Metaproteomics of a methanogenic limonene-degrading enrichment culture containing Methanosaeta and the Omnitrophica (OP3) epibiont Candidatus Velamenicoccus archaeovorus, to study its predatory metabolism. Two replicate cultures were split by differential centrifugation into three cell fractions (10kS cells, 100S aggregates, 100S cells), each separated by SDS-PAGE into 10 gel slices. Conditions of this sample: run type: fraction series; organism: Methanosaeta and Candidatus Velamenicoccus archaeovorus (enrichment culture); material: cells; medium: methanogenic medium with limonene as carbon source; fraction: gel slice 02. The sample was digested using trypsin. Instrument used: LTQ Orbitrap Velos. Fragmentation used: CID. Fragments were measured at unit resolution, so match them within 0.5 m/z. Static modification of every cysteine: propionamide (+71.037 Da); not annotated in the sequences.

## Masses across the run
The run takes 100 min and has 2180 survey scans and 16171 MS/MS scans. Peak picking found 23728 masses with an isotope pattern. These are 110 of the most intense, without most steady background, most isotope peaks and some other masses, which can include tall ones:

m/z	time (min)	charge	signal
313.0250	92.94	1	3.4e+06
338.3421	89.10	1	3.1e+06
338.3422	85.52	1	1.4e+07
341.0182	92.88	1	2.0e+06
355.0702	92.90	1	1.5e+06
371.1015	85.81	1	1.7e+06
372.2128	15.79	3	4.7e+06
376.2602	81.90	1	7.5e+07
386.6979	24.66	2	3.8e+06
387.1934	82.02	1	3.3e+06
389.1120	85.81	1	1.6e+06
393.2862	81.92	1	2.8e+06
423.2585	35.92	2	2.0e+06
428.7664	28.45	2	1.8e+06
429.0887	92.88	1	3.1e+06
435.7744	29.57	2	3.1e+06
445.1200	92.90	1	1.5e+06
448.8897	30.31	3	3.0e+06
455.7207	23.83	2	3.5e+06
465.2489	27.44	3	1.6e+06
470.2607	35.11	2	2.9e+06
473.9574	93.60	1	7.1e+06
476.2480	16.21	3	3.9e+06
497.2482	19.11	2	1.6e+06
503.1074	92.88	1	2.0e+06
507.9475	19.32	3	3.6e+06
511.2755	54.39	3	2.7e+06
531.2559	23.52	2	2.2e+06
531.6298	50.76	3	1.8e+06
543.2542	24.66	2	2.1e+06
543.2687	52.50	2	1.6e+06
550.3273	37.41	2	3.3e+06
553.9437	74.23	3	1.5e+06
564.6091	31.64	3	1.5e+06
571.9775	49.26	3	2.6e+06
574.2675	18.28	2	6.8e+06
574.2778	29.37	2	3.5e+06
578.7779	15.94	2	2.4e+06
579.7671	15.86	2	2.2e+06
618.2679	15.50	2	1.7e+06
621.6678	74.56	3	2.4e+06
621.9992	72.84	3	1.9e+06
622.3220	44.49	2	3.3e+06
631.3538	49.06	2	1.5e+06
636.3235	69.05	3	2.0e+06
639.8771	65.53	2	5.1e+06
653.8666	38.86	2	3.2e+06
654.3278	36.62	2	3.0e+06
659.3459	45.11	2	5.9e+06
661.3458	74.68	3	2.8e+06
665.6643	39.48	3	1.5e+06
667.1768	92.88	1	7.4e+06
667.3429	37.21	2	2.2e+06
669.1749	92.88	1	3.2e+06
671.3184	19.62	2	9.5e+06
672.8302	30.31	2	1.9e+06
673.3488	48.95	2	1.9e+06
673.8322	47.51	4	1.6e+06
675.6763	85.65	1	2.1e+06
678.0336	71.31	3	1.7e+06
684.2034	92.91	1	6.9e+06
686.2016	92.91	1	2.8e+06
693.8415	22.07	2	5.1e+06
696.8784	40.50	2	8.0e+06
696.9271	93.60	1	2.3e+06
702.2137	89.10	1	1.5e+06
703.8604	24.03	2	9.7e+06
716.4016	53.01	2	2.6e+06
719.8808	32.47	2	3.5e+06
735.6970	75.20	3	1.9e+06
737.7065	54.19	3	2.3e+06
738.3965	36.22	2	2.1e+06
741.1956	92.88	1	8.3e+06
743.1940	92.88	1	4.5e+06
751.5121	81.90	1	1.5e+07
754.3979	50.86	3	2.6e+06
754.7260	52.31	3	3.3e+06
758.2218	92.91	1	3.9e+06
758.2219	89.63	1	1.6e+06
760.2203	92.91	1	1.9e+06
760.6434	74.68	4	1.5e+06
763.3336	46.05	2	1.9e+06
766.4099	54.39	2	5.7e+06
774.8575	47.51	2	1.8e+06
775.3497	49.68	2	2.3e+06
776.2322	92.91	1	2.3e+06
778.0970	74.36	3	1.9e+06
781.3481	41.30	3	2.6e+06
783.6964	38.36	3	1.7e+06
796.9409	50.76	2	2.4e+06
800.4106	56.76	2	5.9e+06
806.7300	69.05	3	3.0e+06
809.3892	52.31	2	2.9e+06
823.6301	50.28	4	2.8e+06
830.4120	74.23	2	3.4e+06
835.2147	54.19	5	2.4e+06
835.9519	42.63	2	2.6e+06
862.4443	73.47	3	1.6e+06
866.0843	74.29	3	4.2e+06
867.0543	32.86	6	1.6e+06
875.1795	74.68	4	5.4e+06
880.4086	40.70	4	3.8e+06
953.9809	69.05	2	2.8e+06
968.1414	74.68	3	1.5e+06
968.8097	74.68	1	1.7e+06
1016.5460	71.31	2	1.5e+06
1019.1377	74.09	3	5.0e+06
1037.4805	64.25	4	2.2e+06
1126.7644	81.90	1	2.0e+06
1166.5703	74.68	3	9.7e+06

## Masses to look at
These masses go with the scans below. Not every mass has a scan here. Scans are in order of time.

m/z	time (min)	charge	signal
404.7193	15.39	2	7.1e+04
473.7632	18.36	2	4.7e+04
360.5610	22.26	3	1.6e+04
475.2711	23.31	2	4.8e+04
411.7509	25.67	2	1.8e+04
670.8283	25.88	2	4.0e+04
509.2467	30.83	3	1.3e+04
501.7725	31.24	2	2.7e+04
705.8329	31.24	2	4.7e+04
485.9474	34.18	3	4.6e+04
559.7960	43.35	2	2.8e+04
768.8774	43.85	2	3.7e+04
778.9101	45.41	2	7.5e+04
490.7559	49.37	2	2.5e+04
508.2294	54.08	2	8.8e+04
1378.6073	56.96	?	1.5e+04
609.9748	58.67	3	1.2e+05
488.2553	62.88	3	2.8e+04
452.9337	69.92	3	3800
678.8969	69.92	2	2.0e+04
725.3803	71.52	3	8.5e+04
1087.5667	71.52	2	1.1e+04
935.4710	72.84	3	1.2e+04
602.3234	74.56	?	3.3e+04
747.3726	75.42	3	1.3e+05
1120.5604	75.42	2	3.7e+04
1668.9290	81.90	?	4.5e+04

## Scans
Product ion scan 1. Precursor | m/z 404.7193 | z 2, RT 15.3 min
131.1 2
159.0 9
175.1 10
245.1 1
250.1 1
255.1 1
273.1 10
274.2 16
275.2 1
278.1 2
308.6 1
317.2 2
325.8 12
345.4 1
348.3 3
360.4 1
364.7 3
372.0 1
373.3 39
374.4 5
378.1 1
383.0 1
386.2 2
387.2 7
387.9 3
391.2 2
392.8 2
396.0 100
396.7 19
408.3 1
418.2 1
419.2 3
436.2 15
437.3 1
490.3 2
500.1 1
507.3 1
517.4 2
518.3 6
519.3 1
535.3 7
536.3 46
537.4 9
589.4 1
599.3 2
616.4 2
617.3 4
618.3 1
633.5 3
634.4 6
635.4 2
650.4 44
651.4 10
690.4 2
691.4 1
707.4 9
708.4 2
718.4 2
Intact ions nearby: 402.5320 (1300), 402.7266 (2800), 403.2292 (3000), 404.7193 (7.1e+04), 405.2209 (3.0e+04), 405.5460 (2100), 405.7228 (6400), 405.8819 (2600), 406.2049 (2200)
Peptide: TGNYVVR
Confidence in the match: 99%
Peak identities: 159.0 b2 | 175.1 y1 | 273.1 b3 | 274.2 y2 | 325.8 y5^2 | 373.3 y3 | 374.4 y3 13C | 396.0 precursor-H2O^2 | 419.2 b4-NH3 | 436.2 b4 | 437.3 b4 13C | 535.3 b5 | 536.3 y4 | 537.4 y4 13C | 617.3 b6-NH3 | 618.3 b6-NH3 13C | 634.4 b6 | 635.4 b6 13C | 650.4 y5 | 651.4 y5 13C | 690.4 y6-NH3 | 707.4 y6 | 708.4 y6 13C

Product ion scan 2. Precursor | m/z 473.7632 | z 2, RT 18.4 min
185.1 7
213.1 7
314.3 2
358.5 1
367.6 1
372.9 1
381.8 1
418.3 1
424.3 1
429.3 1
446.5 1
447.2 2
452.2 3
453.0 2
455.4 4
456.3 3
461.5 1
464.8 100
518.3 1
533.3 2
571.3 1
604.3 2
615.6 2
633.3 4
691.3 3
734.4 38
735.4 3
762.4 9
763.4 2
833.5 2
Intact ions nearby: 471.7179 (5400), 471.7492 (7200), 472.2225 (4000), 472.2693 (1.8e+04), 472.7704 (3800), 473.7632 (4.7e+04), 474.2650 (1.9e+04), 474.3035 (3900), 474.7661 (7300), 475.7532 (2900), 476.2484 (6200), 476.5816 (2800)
Peptide: VLTDAATAGK
Confidence in the match: 99%
Peak identities: 185.1 a2 | 213.1 b2 | 447.2 y5 | 464.8 precursor-H2O^2 | 571.3 b6 | 633.3 y7 | 734.4 y8 | 735.4 y8 13C

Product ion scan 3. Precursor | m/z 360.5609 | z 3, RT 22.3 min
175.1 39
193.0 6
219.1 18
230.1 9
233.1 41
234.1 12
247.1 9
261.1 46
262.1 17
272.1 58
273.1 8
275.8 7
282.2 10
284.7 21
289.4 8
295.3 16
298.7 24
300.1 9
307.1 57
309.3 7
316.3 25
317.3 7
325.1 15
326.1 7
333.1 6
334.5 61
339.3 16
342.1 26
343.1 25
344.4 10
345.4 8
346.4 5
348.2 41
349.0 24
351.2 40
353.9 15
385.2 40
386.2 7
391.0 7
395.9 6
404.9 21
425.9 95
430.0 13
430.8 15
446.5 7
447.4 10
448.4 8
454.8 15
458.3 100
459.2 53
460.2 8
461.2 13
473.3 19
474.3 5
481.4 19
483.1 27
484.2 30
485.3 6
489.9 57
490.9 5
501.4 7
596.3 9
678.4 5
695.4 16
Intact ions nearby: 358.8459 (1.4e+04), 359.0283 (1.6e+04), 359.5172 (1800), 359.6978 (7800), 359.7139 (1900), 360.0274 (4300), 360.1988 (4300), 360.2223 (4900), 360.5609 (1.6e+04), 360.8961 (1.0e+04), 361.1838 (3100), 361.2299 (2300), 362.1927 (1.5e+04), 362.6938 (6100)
Peptide: TQRPLVIPR
Confidence in the match: 99%
Peak identities: 175.1 y1 | 230.1 b2 | 272.1 y2 | 298.7 b5^2 | 348.2 b6^2 or y6^2 | 385.2 y3 | 386.2 b3 | 404.9 b7^2 | 425.9 y7^2 | 484.2 y4 | 485.3 y4 13C | 489.9 y8^2 | 596.3 b5 | 695.4 b6

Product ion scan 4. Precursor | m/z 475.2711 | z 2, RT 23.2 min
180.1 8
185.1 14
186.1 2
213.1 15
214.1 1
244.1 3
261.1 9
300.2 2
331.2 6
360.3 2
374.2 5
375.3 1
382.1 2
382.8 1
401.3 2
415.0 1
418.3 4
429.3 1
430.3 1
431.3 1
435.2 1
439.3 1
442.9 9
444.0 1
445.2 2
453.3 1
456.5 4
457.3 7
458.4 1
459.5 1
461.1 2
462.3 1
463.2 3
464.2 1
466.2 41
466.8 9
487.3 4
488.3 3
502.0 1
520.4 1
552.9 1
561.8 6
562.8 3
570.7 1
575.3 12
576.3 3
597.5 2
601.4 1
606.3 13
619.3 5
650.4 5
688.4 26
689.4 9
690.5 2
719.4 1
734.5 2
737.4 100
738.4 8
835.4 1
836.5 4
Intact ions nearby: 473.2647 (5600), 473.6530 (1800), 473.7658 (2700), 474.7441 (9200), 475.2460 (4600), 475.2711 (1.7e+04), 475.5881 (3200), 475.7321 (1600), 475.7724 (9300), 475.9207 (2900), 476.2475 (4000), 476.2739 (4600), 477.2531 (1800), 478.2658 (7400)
Peptide: IVSYGVSPK
Confidence in the match: 99%
Peak identities: 185.1 a2 | 213.1 b2 | 300.2 b3 | 331.2 y3 | 445.2 b4-H2O | 463.2 b4 | 464.2 b4 13C | 466.2 precursor-H2O^2 | 487.3 y5 | 619.3 b6 | 650.4 y6 | 688.4 b7-H2O | 689.4 b7-H2O 13C | 737.4 y7 | 738.4 y7 13C | 836.5 y8

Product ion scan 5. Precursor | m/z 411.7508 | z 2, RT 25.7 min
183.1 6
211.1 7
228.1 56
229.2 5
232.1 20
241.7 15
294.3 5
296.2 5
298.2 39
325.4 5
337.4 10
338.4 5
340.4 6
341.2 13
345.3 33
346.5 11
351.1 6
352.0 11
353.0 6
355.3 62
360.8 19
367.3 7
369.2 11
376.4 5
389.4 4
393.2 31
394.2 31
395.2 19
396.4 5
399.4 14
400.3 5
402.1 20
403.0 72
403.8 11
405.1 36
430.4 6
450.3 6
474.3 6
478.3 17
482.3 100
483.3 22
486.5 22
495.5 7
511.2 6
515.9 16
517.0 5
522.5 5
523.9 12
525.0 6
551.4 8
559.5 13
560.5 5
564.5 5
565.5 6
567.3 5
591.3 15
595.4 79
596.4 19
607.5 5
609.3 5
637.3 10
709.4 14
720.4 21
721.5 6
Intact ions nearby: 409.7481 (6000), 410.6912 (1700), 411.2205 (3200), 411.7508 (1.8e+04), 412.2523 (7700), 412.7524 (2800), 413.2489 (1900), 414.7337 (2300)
Peptide: INIHLGR
Confidence in the match: 98%
Peak identities: 211.1 b2-NH3 | 228.1 b2 | 232.1 y2 | 241.7 y4^2 | 298.2 y5^2 | 341.2 b3 | 345.3 y3 | 355.3 y6^2 | 403.0 precursor-H2O^2 | 450.3 a4 | 478.3 b4 | 482.3 y4 | 483.3 y4 13C | 591.3 b5 | 595.4 y5 | 596.4 y5 13C | 709.4 y6

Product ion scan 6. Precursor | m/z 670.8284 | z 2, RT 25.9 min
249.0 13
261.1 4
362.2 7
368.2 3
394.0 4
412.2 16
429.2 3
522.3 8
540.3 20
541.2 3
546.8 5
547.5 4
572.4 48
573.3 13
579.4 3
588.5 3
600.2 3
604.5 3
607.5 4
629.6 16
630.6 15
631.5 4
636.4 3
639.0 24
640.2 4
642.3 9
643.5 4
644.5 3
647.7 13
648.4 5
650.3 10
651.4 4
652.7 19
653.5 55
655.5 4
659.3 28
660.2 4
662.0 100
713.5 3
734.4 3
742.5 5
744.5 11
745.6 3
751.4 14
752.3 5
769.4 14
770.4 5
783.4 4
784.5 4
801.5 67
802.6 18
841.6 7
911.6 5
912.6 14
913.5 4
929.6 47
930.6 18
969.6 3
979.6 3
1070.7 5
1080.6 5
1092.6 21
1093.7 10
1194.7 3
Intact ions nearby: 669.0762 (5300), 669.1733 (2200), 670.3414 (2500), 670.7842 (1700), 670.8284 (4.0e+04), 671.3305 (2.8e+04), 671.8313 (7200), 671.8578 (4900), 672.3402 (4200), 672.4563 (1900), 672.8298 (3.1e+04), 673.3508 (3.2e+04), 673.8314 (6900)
Peptide: M[Oxidation]TYQGATPLTGGK
Confidence in the match: 99%
Peak identities: 249.0 b2 | 261.1 y3 | 362.2 y4 | 412.2 b3 | 522.3 b4-H2O | 540.3 b4 | 541.2 b4 13C | 572.4 y6 | 573.3 y6 13C | 579.4 b5-H2O | 650.3 b6-H2O | 655.5 y7-H2O | 662.0 precursor-H2O^2 | 744.5 y8 | 745.6 y8 13C | 751.4 b7-H2O | 769.4 b7 | 770.4 b7 13C | 783.4 y9-H2O | 801.5 y9 | 802.6 y9 13C | 911.6 y10-H2O | 912.6 y10-NH3 | 913.5 y10-NH3 13C | 929.6 y10 | 930.6 y10 13C | 979.6 b9 | 1080.6 b10 | 1092.6 y11 | 1093.7 y11 13C | 1194.7 b12

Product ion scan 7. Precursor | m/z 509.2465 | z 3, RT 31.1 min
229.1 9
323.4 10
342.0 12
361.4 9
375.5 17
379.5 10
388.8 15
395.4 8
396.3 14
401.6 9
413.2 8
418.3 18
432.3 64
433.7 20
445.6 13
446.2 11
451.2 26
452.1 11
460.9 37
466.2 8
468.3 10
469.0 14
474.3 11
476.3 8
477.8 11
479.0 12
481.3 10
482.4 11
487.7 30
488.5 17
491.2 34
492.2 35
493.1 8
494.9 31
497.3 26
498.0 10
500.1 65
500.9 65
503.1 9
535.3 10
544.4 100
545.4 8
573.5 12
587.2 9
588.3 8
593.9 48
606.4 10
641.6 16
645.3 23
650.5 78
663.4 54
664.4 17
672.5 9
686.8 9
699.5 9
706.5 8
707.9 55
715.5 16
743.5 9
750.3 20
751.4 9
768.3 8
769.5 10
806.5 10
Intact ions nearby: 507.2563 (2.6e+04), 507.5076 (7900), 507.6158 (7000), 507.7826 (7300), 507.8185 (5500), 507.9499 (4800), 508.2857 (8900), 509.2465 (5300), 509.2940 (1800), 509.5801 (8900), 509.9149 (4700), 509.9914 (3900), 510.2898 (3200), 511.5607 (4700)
Peptide: MRPAMYIGDTTNR
Confidence in the match: 98%
Peak identities: 388.8 y7^2 | 432.3 b7^2 | 460.9 b8^2 | 491.2 y4 | 587.2 b5 | 606.4 y5 | 663.4 y6 | 664.4 y6 13C | 750.3 b6 | 751.4 b6 13C

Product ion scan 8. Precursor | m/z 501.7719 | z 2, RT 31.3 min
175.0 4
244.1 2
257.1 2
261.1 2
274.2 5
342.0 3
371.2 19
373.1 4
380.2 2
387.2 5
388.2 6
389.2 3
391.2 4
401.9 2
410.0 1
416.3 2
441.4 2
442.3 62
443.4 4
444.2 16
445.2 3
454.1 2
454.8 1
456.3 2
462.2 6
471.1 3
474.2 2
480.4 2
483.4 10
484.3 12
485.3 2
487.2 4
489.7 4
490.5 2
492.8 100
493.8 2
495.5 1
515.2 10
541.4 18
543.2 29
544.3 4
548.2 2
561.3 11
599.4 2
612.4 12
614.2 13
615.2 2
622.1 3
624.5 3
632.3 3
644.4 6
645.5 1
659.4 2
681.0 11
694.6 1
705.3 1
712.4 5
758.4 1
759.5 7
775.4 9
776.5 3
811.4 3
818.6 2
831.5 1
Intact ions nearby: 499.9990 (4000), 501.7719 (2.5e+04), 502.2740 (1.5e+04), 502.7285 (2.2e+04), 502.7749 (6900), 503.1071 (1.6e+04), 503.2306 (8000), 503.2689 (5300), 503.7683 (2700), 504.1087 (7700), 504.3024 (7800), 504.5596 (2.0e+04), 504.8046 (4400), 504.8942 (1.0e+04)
Peptide: ENFAVAPVR
Confidence in the match: 99%
Peak identities: 175.0 y1 | 244.1 b2 | 274.2 y2 | 371.2 y3 | 373.1 b3-H2O | 391.2 b3 | 442.3 y4 | 443.4 y4 13C | 444.2 b4-H2O | 462.2 b4 | 492.8 precursor-H2O^2 | 541.4 y5 | 543.2 b5-H2O | 561.3 b5 | 612.4 y6 | 614.2 b6-H2O | 632.3 b6 | 712.4 b7-NH3 | 759.5 y7 | 811.4 b8-NH3

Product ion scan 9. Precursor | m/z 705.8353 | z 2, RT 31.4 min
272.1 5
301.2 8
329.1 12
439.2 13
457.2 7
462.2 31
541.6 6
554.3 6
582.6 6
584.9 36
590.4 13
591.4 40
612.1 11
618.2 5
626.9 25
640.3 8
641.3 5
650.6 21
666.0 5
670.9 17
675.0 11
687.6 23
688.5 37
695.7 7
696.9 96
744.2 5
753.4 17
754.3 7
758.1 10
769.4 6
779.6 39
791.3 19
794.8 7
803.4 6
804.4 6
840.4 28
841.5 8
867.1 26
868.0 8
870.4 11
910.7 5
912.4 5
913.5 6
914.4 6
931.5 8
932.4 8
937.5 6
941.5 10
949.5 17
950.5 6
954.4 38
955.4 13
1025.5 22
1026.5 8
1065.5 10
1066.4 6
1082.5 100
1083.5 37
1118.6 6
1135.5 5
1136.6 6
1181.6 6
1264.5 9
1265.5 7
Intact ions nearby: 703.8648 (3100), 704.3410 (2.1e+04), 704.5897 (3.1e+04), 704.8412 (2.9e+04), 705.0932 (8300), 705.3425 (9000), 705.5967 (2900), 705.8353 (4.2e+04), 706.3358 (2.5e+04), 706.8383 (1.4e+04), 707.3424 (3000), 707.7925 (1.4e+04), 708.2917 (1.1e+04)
Peptide: GTAVGANSYQWEK
Confidence in the match: 99%
Peak identities: 301.2 a4 | 329.1 b4 | 439.2 b6-H2O | 457.2 b6 | 462.2 y3 | 554.3 b7-NH3 | 590.4 y4 | 591.4 y10^2 | 626.9 y11^2 | 640.3 b8-H2O | 696.9 precursor-H2O^2 | 753.4 y5 | 754.3 y5 13C | 803.4 b9-H2O | 840.4 y6 | 841.5 y6 13C | 931.5 b10-H2O | 932.4 b10-NH3 | 949.5 b10 | 950.5 b10 13C | 954.4 y7 | 955.4 y7 13C | 1025.5 y8 | 1026.5 y8 13C | 1065.5 y9-NH3 | 1066.4 y9-NH3 13C | 1082.5 y9 | 1083.5 y9 13C | 1118.6 b11-NH3 | 1135.5 b11 | 1181.6 y10 | 1264.5 b12 | 1265.5 b12 13C

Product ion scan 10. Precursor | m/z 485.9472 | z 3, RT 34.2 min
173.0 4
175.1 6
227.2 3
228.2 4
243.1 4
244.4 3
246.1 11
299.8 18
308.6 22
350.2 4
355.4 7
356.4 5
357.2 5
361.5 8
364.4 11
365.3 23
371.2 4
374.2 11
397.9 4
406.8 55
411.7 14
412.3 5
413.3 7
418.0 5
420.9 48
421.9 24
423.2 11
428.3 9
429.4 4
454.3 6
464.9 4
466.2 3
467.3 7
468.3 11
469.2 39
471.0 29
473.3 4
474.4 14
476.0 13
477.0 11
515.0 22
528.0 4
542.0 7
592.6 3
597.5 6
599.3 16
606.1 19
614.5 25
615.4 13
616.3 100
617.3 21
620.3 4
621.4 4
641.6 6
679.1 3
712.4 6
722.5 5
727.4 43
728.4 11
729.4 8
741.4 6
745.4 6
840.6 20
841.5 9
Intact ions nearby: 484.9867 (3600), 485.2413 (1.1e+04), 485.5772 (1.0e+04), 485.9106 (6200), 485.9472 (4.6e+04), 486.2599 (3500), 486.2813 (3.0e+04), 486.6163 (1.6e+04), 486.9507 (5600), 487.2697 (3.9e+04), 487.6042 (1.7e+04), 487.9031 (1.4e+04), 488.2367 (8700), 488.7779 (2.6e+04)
Peptide: VKTVGELIQNQAR
Confidence in the match: 99%
Peak identities: 175.1 y1 | 246.1 y2 | 308.6 y5^2 | 364.4 b7^2 | 365.3 y6^2 | 374.2 y3 | 420.9 b8^2 | 428.3 b4 | 467.3 b5-H2O | 468.3 b5-NH3 | 476.0 b9-H2O^2 | 515.0 y9^2 | 542.0 b10^2 | 599.3 y5-NH3 | 606.1 b11^2 or y11-H2O^2 | 616.3 y5 | 617.3 y5 13C | 641.6 b12^2 | 679.1 y12^2 | 712.4 y6-NH3 | 727.4 b7 | 728.4 b7 13C | 840.6 b8 | 841.5 b8 13C

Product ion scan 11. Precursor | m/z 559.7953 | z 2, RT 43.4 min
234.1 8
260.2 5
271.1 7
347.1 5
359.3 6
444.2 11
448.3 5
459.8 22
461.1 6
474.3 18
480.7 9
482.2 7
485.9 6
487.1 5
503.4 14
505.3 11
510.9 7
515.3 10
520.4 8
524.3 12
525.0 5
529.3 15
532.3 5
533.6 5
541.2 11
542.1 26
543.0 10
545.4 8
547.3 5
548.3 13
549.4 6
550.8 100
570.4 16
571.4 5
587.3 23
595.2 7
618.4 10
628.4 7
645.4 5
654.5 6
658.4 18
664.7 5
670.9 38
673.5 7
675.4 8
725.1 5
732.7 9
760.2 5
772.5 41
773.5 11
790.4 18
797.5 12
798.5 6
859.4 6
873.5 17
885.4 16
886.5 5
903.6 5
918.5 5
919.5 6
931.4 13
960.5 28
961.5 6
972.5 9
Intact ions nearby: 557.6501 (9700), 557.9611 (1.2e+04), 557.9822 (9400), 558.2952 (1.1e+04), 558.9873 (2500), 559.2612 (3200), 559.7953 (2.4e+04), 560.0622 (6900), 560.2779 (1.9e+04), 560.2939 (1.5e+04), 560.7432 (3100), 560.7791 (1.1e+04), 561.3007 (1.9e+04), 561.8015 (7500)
Peptide: ASGMNALDVIK
Confidence in the match: 99%
Peak identities: 260.2 y2 | 347.1 b4 | 359.3 y3 | 444.2 b5-NH3 | 461.1 b5 | 474.3 y4 | 480.7 y9^2 | 515.3 y10-H2O^2 or b6-NH3 | 524.3 y10^2 | 532.3 b6 | 550.8 precursor-H2O^2 | 570.4 y5-NH3 | 571.4 y5-NH3 13C | 587.3 y5 | 645.4 b7 | 658.4 y6 | 760.2 b8 | 772.5 y7 | 773.5 y7 13C | 859.4 b9 | 885.4 y8-H2O | 903.6 y8 | 960.5 y9 | 961.5 y9 13C | 972.5 b10

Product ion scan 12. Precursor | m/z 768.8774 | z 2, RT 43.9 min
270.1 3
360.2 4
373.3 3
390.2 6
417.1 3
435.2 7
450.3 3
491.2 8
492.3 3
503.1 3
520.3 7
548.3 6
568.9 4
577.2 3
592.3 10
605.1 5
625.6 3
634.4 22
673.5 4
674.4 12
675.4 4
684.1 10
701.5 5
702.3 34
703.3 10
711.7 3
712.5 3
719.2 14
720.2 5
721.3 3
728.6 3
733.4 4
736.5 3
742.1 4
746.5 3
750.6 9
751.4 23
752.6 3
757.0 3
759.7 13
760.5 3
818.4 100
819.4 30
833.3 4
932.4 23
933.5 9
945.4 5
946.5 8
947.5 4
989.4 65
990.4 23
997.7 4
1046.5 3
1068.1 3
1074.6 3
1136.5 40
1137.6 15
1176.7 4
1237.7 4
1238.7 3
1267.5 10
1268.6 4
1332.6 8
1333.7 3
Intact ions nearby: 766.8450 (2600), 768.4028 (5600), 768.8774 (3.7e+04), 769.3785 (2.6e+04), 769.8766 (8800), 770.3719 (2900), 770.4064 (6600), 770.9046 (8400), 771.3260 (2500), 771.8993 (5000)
Peptide: IGVMFGNPETTTGGR
Confidence in the match: 99%
Peak identities: 270.1 b3 | 390.2 y4 | 491.2 y5 | 492.3 y5 13C | 520.3 a5 | 548.3 b5 | 568.9 y11^2 | 592.3 y6 | 634.4 y12^2 | 684.1 y13^2 | 701.5 b7-H2O | 702.3 b7-NH3 | 712.5 y14^2 | 719.2 b7 | 720.2 b7 13C | 759.7 precursor-H2O^2 | 818.4 y8 | 819.4 y8 13C | 932.4 y9 | 933.5 y9 13C | 945.4 b9 | 989.4 y10 | 990.4 y10 13C | 1046.5 b10 | 1136.5 y11 | 1137.6 y11 13C | 1267.5 y12 | 1268.6 y12 13C

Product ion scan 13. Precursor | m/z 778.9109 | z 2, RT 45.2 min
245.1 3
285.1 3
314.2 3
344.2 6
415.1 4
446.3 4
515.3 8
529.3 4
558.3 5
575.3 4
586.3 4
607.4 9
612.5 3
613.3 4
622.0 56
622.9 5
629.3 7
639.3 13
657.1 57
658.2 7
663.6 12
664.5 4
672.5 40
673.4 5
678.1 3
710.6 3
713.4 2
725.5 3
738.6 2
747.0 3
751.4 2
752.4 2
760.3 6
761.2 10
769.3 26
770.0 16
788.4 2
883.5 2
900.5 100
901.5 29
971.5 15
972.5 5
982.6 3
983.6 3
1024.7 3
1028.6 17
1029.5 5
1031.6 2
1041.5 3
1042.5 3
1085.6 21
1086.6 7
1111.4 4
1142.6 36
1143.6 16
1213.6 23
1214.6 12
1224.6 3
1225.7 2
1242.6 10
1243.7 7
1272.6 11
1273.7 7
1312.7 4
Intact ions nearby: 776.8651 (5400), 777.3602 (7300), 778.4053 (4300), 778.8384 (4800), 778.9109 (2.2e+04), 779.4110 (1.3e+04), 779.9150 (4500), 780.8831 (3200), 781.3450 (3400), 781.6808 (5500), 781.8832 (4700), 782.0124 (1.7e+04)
Peptide: MLVAGGGAPEVELASR
Confidence in the match: 99%
Peak identities: 344.2 b3 | 415.1 b4 | 446.3 y4 | 529.3 b6 | 575.3 y5 | 586.3 b7 | 607.4 y13^2 | 629.3 a8 | 639.3 b8-H2O | 657.1 y14^2 | 713.4 y15^2 | 770.0 precursor-H2O^2 | 900.5 y8 | 901.5 y8 13C | 971.5 y9 | 972.5 y9 13C | 982.6 b11 | 1028.6 y10 | 1029.5 y10 13C | 1085.6 y11 | 1086.6 y11 13C | 1111.4 b12 | 1142.6 y12 | 1143.6 y12 13C | 1213.6 y13 | 1214.6 y13 13C | 1224.6 b13 | 1225.7 b13 13C | 1312.7 y14

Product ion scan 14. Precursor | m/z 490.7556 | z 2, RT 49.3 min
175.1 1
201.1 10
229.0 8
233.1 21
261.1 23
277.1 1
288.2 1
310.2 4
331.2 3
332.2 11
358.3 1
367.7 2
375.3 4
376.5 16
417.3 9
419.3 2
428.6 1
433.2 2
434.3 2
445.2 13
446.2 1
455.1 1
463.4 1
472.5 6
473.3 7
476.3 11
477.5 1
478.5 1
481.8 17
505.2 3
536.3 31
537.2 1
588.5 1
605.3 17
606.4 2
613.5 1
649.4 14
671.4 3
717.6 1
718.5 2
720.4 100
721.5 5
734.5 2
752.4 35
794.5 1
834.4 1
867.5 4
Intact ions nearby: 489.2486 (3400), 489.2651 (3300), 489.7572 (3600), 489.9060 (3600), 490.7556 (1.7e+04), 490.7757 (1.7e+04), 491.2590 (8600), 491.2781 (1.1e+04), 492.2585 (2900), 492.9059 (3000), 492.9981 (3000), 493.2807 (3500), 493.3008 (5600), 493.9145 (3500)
Peptide: DLFETSLR
Confidence in the match: 99%
Peak identities: 201.1 a2 | 229.0 b2 | 375.3 y3 | 476.3 y4 | 481.8 precursor-H2O^2 | 505.2 b4 | 605.3 y5 | 752.4 y6

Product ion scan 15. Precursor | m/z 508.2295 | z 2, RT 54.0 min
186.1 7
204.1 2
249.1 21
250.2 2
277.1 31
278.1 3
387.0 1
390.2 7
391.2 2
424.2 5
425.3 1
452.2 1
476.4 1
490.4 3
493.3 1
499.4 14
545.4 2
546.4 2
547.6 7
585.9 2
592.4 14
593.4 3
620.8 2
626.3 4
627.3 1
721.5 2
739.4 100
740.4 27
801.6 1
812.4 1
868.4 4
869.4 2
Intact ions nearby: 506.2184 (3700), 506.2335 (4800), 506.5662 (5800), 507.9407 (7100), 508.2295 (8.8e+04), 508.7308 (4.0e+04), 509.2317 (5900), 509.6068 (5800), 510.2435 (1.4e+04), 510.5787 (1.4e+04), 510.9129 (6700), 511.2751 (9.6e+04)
Peptide: FEFSDWGK
Confidence in the match: 99%
Peak identities: 186.1 y2-H2O | 249.1 a2 | 277.1 b2 | 390.2 y3 | 391.2 y3 13C | 424.2 b3 | 425.3 b3 13C | 493.3 b4-H2O | 499.4 precursor-H2O^2 | 592.4 y5 | 593.4 y5 13C | 626.3 b5 | 627.3 b5 13C | 739.4 y6 | 740.4 y6 13C | 812.4 b6 | 868.4 y7

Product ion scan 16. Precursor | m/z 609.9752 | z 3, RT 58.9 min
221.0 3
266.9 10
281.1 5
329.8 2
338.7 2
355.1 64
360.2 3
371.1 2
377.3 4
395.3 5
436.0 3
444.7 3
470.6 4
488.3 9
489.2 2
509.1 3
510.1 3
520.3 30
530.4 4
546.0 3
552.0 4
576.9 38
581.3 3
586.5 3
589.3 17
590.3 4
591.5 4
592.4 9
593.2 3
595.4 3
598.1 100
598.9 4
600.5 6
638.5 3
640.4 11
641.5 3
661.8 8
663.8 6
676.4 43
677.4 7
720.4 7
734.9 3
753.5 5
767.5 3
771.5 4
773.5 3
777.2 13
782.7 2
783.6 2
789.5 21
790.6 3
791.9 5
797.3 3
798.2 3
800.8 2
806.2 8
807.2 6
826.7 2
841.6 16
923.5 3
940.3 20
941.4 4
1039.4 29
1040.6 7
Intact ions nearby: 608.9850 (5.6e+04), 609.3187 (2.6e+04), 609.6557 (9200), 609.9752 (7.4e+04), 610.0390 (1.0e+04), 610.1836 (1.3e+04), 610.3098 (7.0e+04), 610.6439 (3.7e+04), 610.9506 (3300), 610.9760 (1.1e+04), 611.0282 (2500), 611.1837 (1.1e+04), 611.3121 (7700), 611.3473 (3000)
Peptide: LNDDYVGYVLSTQNVK
Confidence in the match: 99%
Peak identities: 360.2 y3 | 444.7 y8^2 | 488.3 y4 | 489.2 y4 13C | 520.3 b9^2 | 576.9 b10^2 | 589.3 y5 | 590.3 y5 13C | 676.4 y6 | 677.4 y6 13C | 720.4 b6 | 771.5 y7-H2O | 777.2 b7 | 789.5 y7 | 790.6 y7 13C | 841.6 b15^2 | 940.3 b8 | 941.4 b8 13C | 1039.4 b9 | 1040.6 b9 13C

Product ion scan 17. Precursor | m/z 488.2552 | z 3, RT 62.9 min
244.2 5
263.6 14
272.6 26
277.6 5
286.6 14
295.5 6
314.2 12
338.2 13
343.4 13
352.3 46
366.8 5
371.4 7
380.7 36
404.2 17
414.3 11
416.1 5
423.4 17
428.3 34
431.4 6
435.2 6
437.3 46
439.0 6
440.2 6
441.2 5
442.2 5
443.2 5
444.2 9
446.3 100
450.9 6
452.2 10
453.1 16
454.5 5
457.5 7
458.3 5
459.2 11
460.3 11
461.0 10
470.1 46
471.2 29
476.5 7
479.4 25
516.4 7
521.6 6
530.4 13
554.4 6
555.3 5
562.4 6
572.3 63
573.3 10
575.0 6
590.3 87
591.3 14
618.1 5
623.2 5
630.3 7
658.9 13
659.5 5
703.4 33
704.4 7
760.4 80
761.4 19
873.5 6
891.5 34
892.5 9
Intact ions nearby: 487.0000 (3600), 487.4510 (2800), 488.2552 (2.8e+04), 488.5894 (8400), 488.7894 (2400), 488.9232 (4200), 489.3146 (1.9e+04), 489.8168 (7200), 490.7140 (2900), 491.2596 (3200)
Peptide: DKQSIMGLWWAK
Confidence in the match: 99%
Peak identities: 244.2 b2 | 286.6 b5^2 | 352.3 b6^2 | 380.7 y6^2 or b7^2 | 404.2 y3 | 428.3 b8-H2O^2 | 437.3 b8^2 | 442.2 b4-NH3 | 446.3 y7^2 | 459.2 b4 | 530.4 b9^2 | 554.4 b5-H2O | 572.3 b5 | 573.3 b5 13C | 590.3 y4 | 591.3 y4 13C | 623.2 b10^2 | 658.9 b11^2 | 703.4 y5 or b6 | 760.4 y6 or b7 | 873.5 b8 | 891.5 y7 | 892.5 y7 13C

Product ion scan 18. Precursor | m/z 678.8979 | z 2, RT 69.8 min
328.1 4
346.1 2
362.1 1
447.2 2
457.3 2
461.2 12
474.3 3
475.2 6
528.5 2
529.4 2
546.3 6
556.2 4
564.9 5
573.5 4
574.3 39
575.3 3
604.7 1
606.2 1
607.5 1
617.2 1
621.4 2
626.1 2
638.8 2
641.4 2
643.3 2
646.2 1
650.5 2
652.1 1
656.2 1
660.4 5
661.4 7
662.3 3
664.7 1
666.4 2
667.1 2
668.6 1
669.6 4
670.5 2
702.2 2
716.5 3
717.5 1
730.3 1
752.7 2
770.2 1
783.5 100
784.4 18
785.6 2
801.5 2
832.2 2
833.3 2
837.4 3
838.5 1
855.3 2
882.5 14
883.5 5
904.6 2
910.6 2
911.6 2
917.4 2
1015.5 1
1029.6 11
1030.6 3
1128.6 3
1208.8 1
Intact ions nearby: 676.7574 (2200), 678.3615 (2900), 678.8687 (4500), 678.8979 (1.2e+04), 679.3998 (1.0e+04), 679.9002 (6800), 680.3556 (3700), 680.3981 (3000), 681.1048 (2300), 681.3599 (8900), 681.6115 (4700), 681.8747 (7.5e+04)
Peptide: IDVFVPIVEAVR
Confidence in the match: 99%
Peak identities: 447.2 a4 | 474.3 y4 | 475.2 b4 | 546.3 a5 | 564.9 y10^2 | 574.3 b5 | 575.3 b5 13C | 783.5 y7 | 882.5 y8 | 883.5 b8 | 1029.6 y9 | 1030.6 y9 13C | 1128.6 y10

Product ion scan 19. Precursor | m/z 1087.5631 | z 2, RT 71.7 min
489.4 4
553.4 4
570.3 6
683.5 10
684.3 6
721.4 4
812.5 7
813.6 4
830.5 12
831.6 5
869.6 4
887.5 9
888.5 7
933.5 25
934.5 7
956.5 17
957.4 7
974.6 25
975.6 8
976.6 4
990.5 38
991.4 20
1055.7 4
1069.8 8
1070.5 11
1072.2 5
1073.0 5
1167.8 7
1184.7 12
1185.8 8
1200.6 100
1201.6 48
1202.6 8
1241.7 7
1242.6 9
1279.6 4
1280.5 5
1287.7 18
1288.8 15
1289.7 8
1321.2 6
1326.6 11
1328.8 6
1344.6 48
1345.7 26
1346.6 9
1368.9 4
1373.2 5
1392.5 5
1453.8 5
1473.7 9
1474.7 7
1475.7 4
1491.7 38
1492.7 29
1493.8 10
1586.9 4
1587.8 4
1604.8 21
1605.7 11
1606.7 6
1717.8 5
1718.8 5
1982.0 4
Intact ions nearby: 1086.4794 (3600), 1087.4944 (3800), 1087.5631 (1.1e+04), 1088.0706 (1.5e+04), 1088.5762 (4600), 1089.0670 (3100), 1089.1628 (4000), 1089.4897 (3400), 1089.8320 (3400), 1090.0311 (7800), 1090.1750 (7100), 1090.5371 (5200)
Peptide: AGVTQIIFGSPLGPDMTNSIR
Confidence in the match: 99%
Peak identities: 489.4 y4 | 553.4 b6-NH3 | 570.3 b6 | 683.5 b7 | 684.3 b7 13C | 721.4 y6 | 812.5 b8-H2O | 830.5 b8 | 831.6 b8 13C | 869.6 b9-H2O | 887.5 b9 | 933.5 y8 | 934.5 y8 13C | 956.5 b10-H2O | 974.6 b10 | 975.6 b10 13C | 990.5 y9 | 991.4 y9 13C | 1167.8 b12-NH3 | 1184.7 b12 | 1185.8 b12 13C | 1200.6 y11 | 1201.6 y11 13C | 1241.7 b13 | 1287.7 y12 | 1288.8 y12 13C | 1326.6 y13-H2O | 1344.6 y13 | 1345.7 y13 13C | 1453.8 b15 | 1473.7 y14-H2O | 1491.7 y14 | 1492.7 y14 13C | 1586.9 y15-H2O | 1604.8 y15 | 1605.7 y15 13C | 1717.8 y16 | 1718.8 y16 13C | 1982.0 b20-H2O

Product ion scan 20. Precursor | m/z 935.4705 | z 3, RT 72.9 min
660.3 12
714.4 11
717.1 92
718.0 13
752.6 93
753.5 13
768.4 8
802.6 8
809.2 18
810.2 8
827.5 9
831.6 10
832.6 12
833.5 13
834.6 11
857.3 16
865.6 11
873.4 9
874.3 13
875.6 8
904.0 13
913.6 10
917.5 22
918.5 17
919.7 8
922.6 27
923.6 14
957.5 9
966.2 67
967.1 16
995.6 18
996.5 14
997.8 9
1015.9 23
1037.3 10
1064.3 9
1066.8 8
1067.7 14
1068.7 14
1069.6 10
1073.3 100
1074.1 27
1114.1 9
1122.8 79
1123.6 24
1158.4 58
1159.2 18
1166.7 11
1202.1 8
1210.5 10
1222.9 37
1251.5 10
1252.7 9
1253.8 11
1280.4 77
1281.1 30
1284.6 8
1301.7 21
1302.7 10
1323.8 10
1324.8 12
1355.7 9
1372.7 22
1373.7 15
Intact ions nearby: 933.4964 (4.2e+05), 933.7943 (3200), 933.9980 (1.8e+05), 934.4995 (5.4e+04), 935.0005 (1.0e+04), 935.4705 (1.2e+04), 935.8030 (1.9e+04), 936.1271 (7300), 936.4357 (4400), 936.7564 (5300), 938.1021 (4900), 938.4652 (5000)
Peptide: NMDEAVDVSNLIAPEHLEILTNNPR
Confidence in the match: 99%
Peak identities: 660.3 b6 | 714.4 y6 | 717.1 y12^2 | 752.6 y13^2 | 809.2 y14^2 | 827.5 y7 | 865.6 y15^2 | 874.3 b8 | 922.6 y16^2 | 966.2 y17^2 | 1015.9 y18^2 | 1073.3 y19^2 | 1122.8 y20^2 | 1158.4 y21^2 | 1222.9 y22^2 | 1280.4 y23^2 | 1301.7 b12 | 1302.7 b12 13C | 1372.7 b13 | 1373.7 b13 13C

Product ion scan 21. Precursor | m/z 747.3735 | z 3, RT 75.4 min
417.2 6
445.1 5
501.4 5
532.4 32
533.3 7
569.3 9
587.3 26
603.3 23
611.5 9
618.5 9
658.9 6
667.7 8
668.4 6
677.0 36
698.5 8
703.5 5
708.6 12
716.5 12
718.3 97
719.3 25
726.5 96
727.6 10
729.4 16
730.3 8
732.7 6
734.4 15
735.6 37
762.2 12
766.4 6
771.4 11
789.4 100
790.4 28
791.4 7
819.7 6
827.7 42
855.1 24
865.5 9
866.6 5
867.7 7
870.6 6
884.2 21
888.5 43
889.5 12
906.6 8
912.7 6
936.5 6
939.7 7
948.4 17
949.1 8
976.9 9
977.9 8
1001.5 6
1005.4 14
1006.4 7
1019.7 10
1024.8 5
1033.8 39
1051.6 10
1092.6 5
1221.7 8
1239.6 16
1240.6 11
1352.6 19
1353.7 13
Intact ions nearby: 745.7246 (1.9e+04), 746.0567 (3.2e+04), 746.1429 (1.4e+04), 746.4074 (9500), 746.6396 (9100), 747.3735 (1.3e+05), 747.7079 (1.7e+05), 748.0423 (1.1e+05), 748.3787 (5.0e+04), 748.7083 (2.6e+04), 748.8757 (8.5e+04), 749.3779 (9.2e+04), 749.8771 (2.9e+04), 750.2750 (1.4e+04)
Peptide: GSTVEIFGDVSFLVADADELR
Confidence in the match: 99%
Peak identities: 417.2 y3 | 501.4 y9^2 | 532.4 y4 | 533.3 y4 13C | 569.3 b6-H2O | 587.3 b6 | 603.3 y5 | 611.5 b12-H2O^2 | 618.5 y11^2 | 658.9 y12-H2O^2 | 667.7 y12^2 or b13-H2O^2 | 677.0 b13^2 | 716.5 y13-H2O^2 or b7-H2O | 718.3 y6 | 719.3 y6 13C | 726.5 b14^2 | 734.4 b7 | 762.2 b15^2 | 771.4 y7-H2O | 789.4 y7 | 790.4 y7 13C | 791.4 b8 | 827.7 y15^2 | 855.1 b17^2 | 884.2 y16^2 | 888.5 y8 | 889.5 y8 13C | 906.6 b9 | 948.4 y17^2 | 976.9 b19^2 | 1001.5 y9 | 1005.4 b10 | 1006.4 b10 13C | 1033.8 b20^2 | 1092.6 b11 | 1239.6 b12 | 1240.6 b12 13C | 1352.6 b13 | 1353.7 b13 13C

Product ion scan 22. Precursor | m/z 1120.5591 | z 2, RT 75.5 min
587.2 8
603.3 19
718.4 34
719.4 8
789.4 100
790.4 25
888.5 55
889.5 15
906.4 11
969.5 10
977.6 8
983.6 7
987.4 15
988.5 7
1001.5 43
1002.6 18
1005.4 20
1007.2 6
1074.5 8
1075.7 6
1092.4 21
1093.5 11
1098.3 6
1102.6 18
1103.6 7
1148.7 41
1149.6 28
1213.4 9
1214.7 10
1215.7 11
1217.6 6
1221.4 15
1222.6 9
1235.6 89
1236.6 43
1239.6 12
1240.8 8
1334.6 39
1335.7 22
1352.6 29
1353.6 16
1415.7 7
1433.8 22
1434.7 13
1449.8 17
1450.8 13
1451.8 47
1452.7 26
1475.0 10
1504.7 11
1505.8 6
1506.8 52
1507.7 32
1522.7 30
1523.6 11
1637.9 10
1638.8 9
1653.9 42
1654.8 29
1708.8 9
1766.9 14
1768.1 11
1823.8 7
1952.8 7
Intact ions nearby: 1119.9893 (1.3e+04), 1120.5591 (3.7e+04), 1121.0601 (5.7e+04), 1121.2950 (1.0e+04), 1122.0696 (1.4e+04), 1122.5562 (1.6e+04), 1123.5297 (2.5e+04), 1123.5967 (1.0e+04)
Same neutral mass as scan 21, in a different charge state and at about the same time. The peaks in common include scan 21's b11, b12, b13, y5, y6, y7, y8 and y9.
Peptide: GSTVEIFGDVSFLVADADELR
Confidence in the match: 99%
Peak identities: 587.2 b6 | 603.3 y5 | 718.4 y6 | 719.4 y6 13C | 789.4 y7 | 790.4 y7 13C | 888.5 y8 | 889.5 y8 13C | 906.4 b9 | 983.6 y9-H2O | 987.4 b10-H2O | 988.5 b10-H2O 13C | 1001.5 y9 | 1002.6 y9 13C | 1005.4 b10 | 1074.5 b11-H2O | 1092.4 b11 | 1093.5 b11 13C | 1148.7 y10 | 1149.6 y10 13C | 1217.6 y11-H2O | 1235.6 y11 | 1236.6 y11 13C | 1239.6 b12 | 1240.8 b12 13C | 1334.6 y12 | 1335.7 y12 13C | 1352.6 b13 | 1353.6 b13 13C | 1433.8 b14-H2O | 1434.7 b14-H2O 13C | 1449.8 y13 | 1450.8 y13 13C | 1451.8 b14 | 1452.7 b14 13C | 1504.7 b15-H2O | 1505.8 b15-H2O 13C | 1506.8 y14 | 1507.7 y14 13C | 1522.7 b15 | 1523.6 b15 13C | 1637.9 b16 | 1638.8 b16 13C | 1653.9 y15 | 1654.8 y15 13C | 1708.8 b17 | 1766.9 y16 | 1823.8 b18 | 1952.8 b19

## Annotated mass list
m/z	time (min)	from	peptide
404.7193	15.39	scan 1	TGNYVVR
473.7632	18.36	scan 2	VLTDAATAGK
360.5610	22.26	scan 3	TQRPLVIPR
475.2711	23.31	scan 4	IVSYGVSPK
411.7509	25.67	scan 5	INIHLGR
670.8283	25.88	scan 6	M[Oxidation]TYQGATPLTGGK
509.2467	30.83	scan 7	MRPAMYIGDTTNR
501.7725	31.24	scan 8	ENFAVAPVR
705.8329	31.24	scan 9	GTAVGANSYQWEK
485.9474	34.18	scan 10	VKTVGELIQNQAR
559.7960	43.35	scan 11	ASGMNALDVIK
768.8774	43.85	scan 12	IGVMFGNPETTTGGR
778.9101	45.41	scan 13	MLVAGGGAPEVELASR
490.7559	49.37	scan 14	DLFETSLR
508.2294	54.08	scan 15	FEFSDWGK
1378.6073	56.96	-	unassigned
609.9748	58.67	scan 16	LNDDYVGYVLSTQNVK
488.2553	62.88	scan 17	DKQSIMGLWWAK
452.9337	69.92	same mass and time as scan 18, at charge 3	IDVFVPIVEAVR
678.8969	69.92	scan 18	IDVFVPIVEAVR
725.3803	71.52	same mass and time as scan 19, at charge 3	AGVTQIIFGSPLGPDMTNSIR
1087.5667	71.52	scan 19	AGVTQIIFGSPLGPDMTNSIR
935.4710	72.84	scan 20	NMDEAVDVSNLIAPEHLEILTNNPR
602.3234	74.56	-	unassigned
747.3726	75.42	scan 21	GSTVEIFGDVSFLVADADELR
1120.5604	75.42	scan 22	GSTVEIFGDVSFLVADADELR
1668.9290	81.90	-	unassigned